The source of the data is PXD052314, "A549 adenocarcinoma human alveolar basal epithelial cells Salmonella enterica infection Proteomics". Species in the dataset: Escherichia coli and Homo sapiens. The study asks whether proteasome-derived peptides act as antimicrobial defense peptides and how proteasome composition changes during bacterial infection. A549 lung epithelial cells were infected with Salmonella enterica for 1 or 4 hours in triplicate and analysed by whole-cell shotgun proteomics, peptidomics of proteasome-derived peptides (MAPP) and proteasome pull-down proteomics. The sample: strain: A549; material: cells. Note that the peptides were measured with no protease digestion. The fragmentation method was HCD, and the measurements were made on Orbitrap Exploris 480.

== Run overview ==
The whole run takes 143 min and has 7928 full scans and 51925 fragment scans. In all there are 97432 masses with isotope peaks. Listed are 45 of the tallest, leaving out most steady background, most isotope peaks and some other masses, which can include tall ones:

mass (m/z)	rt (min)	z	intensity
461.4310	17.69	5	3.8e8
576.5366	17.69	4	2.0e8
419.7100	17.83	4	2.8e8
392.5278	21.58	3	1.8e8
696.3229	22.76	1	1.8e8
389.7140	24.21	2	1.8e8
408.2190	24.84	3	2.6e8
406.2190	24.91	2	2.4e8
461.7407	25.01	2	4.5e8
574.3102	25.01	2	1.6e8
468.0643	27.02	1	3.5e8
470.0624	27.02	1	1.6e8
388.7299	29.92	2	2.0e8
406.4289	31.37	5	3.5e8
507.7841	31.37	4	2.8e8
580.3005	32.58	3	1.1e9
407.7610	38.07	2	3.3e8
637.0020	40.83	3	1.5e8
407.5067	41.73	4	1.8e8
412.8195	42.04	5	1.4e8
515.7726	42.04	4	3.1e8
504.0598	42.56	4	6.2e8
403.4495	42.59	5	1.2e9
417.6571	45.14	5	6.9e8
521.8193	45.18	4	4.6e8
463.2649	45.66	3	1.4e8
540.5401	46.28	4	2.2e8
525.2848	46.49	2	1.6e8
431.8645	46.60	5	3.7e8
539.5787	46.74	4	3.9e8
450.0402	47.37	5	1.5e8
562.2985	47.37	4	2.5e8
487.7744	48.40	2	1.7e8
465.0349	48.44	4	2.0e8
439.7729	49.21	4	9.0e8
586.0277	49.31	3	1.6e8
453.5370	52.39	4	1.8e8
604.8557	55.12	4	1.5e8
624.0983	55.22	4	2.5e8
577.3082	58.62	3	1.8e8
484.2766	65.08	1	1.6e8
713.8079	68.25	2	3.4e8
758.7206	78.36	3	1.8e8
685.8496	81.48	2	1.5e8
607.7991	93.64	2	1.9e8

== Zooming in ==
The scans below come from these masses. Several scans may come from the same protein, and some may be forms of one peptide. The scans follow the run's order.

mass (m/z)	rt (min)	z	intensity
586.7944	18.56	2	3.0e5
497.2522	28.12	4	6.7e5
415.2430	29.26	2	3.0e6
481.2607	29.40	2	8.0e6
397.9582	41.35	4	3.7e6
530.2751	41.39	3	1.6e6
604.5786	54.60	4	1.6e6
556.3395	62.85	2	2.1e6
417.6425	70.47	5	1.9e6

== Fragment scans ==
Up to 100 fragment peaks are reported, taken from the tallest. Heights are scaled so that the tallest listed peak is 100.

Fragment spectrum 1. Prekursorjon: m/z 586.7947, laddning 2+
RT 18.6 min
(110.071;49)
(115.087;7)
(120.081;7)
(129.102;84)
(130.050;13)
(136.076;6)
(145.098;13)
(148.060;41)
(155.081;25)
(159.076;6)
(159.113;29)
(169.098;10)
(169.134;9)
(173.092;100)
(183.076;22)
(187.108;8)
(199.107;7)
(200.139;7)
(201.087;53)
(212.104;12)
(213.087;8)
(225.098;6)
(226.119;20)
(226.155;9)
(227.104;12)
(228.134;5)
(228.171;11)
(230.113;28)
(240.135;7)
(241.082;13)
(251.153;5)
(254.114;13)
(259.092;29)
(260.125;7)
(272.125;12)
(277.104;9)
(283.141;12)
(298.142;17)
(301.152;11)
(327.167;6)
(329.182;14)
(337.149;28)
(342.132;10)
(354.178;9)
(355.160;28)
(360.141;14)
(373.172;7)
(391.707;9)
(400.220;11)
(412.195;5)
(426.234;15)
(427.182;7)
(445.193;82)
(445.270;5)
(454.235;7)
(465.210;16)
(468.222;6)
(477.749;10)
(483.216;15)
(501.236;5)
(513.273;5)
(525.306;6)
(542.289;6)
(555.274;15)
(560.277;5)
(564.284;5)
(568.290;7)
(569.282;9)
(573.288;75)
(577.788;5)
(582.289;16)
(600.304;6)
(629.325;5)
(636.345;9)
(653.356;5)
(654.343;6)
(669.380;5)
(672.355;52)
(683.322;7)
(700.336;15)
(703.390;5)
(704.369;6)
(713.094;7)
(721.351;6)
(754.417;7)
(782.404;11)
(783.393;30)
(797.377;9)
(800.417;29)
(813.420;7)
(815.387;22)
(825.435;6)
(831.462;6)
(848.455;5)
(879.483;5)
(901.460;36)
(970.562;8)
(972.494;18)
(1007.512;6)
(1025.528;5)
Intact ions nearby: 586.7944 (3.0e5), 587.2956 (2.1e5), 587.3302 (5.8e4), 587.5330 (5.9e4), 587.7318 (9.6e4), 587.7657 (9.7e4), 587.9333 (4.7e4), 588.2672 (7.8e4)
Proposed peptide: EAATQVKPAEE, 99%
From: Dynactin subunit 3 (DCTN3, O75935)
Labelled peaks:
148.060 y1
277.104 y2
445.193 y4
573.288 y5
672.355 y6
800.417 y7
901.460 y8
972.494 y9
201.087 b2
272.125 b3
373.172 b4
501.236 b5
600.304 b6
825.435 b8
1025.528 b10
513.273 b10++
130.050 y1-H2O
259.092 y2-H2O
427.182 y4-H2O
555.274 y5-H2O
654.343 y6-H2O
782.404 y7-H2O
783.393 y7-NH3
391.707 y7-H2O++
477.749 y9-H2O++
183.076 b2-H2O
254.114 b3-H2O
355.160 b4-H2O
483.216 b5-H2O
582.289 b6-H2O
1007.512 b10-H2O
173.092 a2
577.788 precursor-H2O++
169.098 PA internal
200.139 QV-CO internal
212.104 TQ-H2O internal
226.155 KP internal
228.134 QV internal
228.171 VK internal
230.113 TQ internal
283.141 ATQ-H2O internal
298.142 PAE internal
301.152 ATQ internal
329.182 TQV internal
400.220 ATQV internal
426.234 KPAE internal

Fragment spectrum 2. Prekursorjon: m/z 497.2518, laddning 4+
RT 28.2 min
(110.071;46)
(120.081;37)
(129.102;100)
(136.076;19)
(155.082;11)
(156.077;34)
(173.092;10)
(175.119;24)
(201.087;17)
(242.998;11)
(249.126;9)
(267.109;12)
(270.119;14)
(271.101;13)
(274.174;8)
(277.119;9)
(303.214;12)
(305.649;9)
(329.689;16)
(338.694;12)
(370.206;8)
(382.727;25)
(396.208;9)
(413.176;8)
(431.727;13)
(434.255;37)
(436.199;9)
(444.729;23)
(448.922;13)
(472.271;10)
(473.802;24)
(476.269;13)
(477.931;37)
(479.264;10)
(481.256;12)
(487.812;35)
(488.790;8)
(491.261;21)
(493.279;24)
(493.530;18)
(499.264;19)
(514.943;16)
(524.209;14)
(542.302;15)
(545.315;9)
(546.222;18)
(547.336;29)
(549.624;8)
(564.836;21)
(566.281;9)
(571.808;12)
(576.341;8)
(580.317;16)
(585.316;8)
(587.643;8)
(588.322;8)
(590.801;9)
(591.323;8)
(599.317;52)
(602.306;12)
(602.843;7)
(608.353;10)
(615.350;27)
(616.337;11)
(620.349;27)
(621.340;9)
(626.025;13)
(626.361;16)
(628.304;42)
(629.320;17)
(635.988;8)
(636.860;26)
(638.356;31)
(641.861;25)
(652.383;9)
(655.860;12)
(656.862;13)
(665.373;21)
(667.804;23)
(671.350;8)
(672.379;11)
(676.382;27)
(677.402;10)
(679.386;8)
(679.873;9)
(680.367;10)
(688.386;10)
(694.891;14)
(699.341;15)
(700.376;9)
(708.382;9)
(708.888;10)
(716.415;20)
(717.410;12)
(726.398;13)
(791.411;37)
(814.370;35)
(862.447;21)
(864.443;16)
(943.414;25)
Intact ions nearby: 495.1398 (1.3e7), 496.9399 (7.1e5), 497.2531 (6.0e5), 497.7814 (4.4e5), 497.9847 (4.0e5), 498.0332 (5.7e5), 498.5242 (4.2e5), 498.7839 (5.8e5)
Proposed peptide: YIYGSRGPTEADELMKR, 90%
From: Glucose-6-phosphate 1-dehydrogenase (G6PD, P11413)
Labelled peaks:
175.119 y1
303.214 y2
434.255 y3
547.336 y4
274.174 y4++
676.382 y5
338.694 y5++
791.411 y6
396.208 y6++
862.447 y7
431.727 y7++
329.689 y5-H2O++
136.076 Y immonium

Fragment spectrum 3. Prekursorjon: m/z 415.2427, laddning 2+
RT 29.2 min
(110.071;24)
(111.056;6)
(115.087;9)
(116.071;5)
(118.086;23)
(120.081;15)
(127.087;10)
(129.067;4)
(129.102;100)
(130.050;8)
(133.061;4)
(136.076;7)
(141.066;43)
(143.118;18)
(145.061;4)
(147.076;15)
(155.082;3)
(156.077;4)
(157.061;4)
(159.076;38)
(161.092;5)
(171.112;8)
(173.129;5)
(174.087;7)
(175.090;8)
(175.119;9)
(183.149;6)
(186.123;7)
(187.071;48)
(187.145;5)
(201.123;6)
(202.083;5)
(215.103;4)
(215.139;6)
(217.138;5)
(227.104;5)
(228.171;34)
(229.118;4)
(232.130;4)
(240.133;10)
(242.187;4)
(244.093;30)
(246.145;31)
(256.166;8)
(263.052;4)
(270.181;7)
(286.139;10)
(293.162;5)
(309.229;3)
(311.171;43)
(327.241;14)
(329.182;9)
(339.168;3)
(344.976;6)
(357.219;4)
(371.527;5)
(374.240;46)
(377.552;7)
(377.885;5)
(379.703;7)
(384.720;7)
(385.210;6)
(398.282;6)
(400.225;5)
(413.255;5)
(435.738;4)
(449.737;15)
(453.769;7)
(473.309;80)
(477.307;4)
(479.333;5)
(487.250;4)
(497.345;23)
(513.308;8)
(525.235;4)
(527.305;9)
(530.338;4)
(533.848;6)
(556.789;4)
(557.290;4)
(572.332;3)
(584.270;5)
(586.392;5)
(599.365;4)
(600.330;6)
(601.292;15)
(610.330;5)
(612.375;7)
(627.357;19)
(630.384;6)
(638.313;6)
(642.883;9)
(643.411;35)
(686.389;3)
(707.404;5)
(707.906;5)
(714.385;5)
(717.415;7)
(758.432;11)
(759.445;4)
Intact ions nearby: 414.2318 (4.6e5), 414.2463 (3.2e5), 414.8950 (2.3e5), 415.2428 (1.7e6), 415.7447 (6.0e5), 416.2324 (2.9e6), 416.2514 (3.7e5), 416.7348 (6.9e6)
Proposed peptide: ADGLVKVQ, 99%
From: Dynactin subunit 3 (DCTN3, O75935)
Labelled peaks:
147.076 y1
246.145 y2
374.240 y3
473.309 y4
586.392 y5
643.411 y6
187.071 b2
244.093 b3
129.067 y1-H2O
130.050 y1-NH3
229.118 y2-NH3
339.168 b4-H2O
159.076 a2
270.181 GLV internal
286.139 DGL internal
327.241 VKV internal
385.210 DGLV internal

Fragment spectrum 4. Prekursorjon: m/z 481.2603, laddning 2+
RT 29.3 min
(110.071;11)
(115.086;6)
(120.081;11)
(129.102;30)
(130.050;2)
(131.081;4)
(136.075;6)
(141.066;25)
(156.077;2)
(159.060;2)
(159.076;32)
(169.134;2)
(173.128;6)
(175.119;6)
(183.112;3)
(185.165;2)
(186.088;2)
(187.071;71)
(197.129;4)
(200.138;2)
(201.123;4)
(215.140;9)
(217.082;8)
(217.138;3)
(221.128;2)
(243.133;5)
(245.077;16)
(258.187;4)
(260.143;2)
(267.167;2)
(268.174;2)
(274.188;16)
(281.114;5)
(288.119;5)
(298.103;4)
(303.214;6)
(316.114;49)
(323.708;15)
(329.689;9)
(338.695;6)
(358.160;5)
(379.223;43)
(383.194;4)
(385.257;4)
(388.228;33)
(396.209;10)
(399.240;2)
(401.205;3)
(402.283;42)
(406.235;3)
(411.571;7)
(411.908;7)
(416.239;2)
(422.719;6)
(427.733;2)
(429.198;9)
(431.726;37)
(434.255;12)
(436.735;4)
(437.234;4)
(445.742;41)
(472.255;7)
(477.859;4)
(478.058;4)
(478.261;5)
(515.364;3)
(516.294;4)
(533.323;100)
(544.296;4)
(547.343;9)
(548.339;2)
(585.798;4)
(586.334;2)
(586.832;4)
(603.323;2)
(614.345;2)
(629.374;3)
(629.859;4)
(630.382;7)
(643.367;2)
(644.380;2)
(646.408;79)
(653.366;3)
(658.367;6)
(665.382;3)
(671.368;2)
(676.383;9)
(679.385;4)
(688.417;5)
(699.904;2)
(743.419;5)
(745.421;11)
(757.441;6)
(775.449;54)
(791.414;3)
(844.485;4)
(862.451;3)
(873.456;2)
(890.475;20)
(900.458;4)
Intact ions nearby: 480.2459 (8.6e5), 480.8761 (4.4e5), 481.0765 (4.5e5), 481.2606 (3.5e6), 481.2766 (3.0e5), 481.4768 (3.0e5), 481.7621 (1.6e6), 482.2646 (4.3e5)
Proposed peptide: ADELMKRV, 99%
From: Glucose-6-phosphate 1-dehydrogenase (G6PD, P11413)
Labelled peaks:
274.188 y2
402.283 y3
533.323 y4
267.167 y4++
646.408 y5
323.708 y5++
775.449 y6
388.228 y6++
890.475 y7
445.742 y7++
187.071 b2
316.114 b3
429.198 b4
422.719 b7++
385.257 y3-NH3
516.294 y4-NH3
757.441 y6-H2O
379.223 y6-H2O++
873.456 y7-NH3
436.735 y7-H2O++
298.103 b3-H2O
159.076 a2
288.119 a3
401.205 a4
472.255 precursor-H2O++
215.140 EL-CO internal
217.082 DE-CO internal
243.133 EL internal
245.077 DE internal
260.143 MK internal
358.160 DEL internal
437.234 y7-H2O++ M+1

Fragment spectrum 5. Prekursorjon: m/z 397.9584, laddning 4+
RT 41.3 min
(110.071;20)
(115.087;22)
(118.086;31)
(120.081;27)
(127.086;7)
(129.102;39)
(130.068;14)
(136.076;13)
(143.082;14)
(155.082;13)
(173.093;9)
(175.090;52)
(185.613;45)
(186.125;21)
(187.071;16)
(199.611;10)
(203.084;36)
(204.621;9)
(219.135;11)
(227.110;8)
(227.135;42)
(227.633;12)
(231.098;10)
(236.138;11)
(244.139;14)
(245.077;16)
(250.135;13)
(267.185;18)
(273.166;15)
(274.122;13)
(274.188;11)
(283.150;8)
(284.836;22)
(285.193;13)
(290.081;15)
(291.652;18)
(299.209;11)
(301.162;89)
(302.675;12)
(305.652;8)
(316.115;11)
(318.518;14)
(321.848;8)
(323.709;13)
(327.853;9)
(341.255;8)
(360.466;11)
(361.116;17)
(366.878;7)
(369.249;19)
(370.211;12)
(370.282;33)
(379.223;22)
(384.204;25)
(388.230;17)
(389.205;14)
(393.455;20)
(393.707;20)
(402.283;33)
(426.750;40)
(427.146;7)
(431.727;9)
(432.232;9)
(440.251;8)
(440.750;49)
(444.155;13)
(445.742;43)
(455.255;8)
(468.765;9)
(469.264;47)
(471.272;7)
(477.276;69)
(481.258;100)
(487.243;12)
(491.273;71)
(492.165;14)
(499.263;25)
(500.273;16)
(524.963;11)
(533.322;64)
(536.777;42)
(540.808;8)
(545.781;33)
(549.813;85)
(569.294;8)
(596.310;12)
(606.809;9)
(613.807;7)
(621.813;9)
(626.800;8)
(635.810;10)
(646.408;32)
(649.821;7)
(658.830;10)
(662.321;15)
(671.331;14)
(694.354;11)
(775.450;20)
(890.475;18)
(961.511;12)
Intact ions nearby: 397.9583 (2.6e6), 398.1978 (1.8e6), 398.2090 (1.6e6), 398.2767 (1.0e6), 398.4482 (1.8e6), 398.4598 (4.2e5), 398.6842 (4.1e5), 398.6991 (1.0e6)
Against scan 4, this peptide measures about 627.30 Da heavier. Shared peaks include scan 4's y3, y4, y5, y5++, y6, y6++, y7 and y7++.
Proposed peptide: SRGPTEADELMKRV, 99%
From: Glucose-6-phosphate 1-dehydrogenase (G6PD, P11413)
Labelled peaks:
118.086 y1
274.188 y2
402.283 y3
533.322 y4
646.408 y5
323.709 y5++
775.450 y6
388.230 y6++
890.475 y7
445.742 y7++
961.511 y8
481.258 y8++
545.781 y9++
596.310 y10++
244.139 b2
301.162 b3
199.611 b4++
499.263 b5
250.135 b5++
379.223 y6-H2O++
536.777 y9-H2O++
283.150 b3-H2O
305.652 b6-H2O++
273.166 a3
393.455 precursor-H2O++++
316.115 EAD internal
393.707 precursor-H2O++++ M+1

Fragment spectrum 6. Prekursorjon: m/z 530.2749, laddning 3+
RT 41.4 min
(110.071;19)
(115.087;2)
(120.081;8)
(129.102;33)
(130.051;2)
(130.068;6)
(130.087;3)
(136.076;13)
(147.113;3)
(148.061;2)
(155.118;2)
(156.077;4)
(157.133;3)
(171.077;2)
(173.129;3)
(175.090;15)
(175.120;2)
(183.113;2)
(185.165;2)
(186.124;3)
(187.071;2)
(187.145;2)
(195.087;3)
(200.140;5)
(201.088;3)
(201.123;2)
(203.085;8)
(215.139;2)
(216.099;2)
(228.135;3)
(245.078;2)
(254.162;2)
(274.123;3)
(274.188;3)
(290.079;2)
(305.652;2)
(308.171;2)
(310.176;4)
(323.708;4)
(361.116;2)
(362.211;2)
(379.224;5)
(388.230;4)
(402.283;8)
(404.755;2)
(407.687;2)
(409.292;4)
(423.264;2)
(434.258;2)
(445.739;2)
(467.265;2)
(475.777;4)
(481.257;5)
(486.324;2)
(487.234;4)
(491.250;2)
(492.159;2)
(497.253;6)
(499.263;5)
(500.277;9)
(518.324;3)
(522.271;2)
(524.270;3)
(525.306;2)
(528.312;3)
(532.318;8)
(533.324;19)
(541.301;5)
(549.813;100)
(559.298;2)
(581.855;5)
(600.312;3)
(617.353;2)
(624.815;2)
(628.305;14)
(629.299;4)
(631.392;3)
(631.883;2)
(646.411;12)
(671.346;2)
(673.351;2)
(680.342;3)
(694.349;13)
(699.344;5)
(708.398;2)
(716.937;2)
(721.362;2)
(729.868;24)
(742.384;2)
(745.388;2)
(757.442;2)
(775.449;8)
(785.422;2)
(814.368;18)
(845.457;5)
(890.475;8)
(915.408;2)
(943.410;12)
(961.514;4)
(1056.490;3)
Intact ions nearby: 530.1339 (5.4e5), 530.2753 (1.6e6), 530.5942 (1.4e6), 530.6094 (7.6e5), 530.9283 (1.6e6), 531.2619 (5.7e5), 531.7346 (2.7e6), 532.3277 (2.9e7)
The same neutral mass as scan 5, in a different charge state and at about the same time. Recurring here: that scan's y5, y5++, y6, y6++, y7, y7++, y8 and y8++.
Proposed peptide: SRGPTEADELMKRV, 99%
From: Glucose-6-phosphate 1-dehydrogenase (G6PD, P11413)
Labelled peaks:
274.188 y2
402.283 y3
533.324 y4
646.411 y5
323.708 y5++
775.449 y6
388.230 y6++
890.475 y7
445.739 y7++
961.514 y8
481.257 y8++
673.351 y12++
499.263 b5
628.305 b6
699.344 b7
814.368 b8
407.687 b8++
943.410 b9
1056.490 b10
757.442 y6-H2O
379.224 y6-H2O++
742.384 y13-H2O++
305.652 b6-H2O++
600.312 a6
671.346 a7
524.270 precursor-H2O+++

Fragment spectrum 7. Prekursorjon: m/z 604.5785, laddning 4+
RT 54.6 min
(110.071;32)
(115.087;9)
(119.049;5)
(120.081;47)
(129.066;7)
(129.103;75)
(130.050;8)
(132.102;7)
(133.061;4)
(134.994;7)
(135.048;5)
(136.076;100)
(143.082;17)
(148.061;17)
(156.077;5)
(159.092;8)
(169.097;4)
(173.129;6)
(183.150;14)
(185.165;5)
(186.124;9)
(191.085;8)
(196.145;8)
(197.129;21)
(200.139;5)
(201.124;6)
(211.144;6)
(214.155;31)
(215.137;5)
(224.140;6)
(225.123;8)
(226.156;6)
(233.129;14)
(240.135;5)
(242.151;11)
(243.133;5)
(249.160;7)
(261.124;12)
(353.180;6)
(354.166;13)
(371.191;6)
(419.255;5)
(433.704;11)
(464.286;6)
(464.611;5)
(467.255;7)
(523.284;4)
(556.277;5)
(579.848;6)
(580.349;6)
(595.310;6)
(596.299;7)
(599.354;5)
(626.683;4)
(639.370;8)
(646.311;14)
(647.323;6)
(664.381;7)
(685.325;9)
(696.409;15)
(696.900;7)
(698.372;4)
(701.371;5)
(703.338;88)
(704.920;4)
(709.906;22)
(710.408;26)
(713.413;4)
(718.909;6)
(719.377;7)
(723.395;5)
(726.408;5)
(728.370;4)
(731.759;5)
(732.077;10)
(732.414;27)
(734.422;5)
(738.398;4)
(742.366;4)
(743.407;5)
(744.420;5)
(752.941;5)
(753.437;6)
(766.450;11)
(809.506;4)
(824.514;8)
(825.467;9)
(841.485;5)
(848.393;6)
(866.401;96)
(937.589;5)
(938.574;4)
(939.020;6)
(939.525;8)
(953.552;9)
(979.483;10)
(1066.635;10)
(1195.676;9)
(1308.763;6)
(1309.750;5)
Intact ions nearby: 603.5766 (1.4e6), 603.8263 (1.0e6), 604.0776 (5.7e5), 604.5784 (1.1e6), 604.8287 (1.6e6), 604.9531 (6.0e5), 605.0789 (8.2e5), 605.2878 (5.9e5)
Proposed peptide: QIELEKPKPIPYIYGSRGPTE, 90%
From: Glucose-6-phosphate 1-dehydrogenase (G6PD, P11413)
Labelled peaks:
148.061 y1
646.311 y6
703.338 y7
866.401 y8
433.704 y8++
979.483 y9
242.151 b2
371.191 b3
718.909 b12++
130.050 y1-H2O
685.325 y7-H2O
848.393 y8-H2O
224.140 b2-H2O
225.123 b2-NH3
353.180 b3-H2O
354.166 b3-NH3
467.255 b4-NH3
595.310 b5-H2O
596.299 b5-NH3
579.848 b10-H2O++
709.906 b12-H2O++
766.450 b13-H2O++
214.155 a2
183.150 PI-CO internal
211.144 PI internal
215.137 IE-CO internal
226.156 KP internal
233.129 PY-CO internal
243.133 IE internal
261.124 PY internal
696.409 PKPIPY internal
136.076 Y immonium
580.349 b10-H2O++ M+1
710.408 b12-H2O++ M+1

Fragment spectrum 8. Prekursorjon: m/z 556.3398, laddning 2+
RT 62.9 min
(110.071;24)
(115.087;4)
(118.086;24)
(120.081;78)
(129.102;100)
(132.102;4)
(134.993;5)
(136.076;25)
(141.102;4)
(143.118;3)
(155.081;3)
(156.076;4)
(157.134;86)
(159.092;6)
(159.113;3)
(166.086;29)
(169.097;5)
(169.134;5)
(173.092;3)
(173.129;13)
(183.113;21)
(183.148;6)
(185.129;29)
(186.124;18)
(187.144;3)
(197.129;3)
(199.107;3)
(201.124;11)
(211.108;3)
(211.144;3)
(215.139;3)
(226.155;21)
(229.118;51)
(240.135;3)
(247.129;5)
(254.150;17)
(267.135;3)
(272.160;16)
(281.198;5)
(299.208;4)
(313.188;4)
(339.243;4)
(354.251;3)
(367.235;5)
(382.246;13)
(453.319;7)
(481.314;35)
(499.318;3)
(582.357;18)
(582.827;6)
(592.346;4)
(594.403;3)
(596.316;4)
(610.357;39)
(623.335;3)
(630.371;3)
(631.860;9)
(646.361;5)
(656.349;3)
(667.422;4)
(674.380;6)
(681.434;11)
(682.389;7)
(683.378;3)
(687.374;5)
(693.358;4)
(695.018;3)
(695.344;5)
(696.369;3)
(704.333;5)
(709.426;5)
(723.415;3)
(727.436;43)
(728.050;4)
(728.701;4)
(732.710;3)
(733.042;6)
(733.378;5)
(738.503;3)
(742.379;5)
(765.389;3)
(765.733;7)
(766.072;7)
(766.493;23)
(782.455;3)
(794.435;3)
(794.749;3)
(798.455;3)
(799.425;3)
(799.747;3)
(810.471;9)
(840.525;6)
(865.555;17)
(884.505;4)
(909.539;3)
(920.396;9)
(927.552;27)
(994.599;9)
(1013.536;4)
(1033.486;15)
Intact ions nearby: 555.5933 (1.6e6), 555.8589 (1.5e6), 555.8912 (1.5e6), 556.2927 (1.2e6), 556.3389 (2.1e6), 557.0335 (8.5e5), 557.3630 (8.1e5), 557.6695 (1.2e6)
Proposed peptide: AISLPKGVVEV, 99%
From: Serpin H1 (SERPINH1, P50454)
Labelled peaks:
118.086 y1
247.129 y2
630.371 y6
727.436 y7
840.525 y8
927.552 y9
185.129 b2
272.160 b3
667.422 b7
766.493 b8
865.555 b9
994.599 b10
229.118 y2-H2O
709.426 y7-H2O
909.539 y9-H2O
254.150 b3-H2O
367.235 b4-H2O
157.134 a2
382.246 PKGV internal
481.314 PKGVV internal
610.357 PKGVVE internal

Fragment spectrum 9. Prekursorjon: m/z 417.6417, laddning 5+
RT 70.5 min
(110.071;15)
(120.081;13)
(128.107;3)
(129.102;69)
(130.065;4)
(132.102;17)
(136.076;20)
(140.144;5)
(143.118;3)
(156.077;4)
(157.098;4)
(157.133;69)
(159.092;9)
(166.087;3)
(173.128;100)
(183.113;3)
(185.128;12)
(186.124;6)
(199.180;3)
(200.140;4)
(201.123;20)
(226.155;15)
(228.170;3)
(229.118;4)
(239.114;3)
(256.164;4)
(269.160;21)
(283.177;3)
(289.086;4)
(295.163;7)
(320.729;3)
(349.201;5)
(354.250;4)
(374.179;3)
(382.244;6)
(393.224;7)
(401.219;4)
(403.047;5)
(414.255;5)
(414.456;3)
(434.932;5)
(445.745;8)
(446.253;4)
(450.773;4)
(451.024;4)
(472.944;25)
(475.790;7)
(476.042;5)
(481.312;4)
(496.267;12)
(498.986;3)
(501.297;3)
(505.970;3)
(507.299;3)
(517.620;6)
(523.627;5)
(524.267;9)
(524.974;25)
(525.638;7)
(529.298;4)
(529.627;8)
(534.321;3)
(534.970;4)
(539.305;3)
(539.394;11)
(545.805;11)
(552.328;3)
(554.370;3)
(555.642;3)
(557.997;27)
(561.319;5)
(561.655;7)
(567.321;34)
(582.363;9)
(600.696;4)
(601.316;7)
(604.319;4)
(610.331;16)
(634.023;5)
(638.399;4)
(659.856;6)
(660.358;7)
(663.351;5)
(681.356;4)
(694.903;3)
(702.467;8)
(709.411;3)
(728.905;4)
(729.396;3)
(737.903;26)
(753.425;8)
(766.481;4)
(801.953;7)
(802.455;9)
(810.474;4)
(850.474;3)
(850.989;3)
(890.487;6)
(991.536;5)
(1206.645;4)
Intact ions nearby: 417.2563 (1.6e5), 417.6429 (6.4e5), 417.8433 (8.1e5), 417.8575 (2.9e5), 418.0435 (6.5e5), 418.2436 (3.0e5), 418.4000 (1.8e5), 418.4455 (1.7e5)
Proposed peptide: AISLPKGVVEVTHDLQKHL, 99%
From: Serpin H1 (SERPINH1, P50454)
Labelled peaks:
132.102 y1
269.160 y2
638.399 y5
753.425 y6
890.487 y7
445.745 y7++
991.536 y8
496.267 y8++
545.805 y9++
610.331 y10++
659.856 y11++
737.903 y13++
801.953 y14++
534.970 y14+++
850.474 y15++
567.321 y15+++
634.023 y17+++
185.128 b2
766.481 b8
601.316 y10-H2O++
728.905 y13-H2O++
729.396 y13-NH3++
157.133 a2
256.164 GVV internal
283.177 PKG internal
382.244 PKGV internal
481.312 PKGVV internal
110.071 H immonium
660.358 y11++ M+1
802.455 y14++ M+1

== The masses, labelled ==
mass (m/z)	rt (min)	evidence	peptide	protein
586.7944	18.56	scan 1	EAATQVKPAEE	DCTN3
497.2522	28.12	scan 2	YIYGSRGPTEADELMKR	G6PD
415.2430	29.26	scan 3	ADGLVKVQ	DCTN3
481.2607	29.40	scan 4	ADELMKRV	G6PD
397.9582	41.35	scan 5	SRGPTEADELMKRV	G6PD
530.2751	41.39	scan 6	SRGPTEADELMKRV	G6PD
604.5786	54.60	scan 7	QIELEKPKPIPYIYGSRGPTE	G6PD
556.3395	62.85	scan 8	AISLPKGVVEV	SERPINH1
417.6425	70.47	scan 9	AISLPKGVVEVTHDLQKHL	SERPINH1

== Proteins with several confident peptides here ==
- Scans 1 and 3: 2 peptides of Dynactin subunit 3 (DCTN3, O75935). These scans cover residues 34-41 and 176-186 of its 186 residues.
- Scans 2, 4, 5, 6 and 7: 4 peptides of Glucose-6-phosphate 1-dehydrogenase (G6PD, P11413). These scans cover residues 471-499 of its 515 residues.
- Scans 8 and 9: 2 peptides of Serpin H1 (SERPINH1, P50454). These scans cover residues 303-321 of its 418 residues.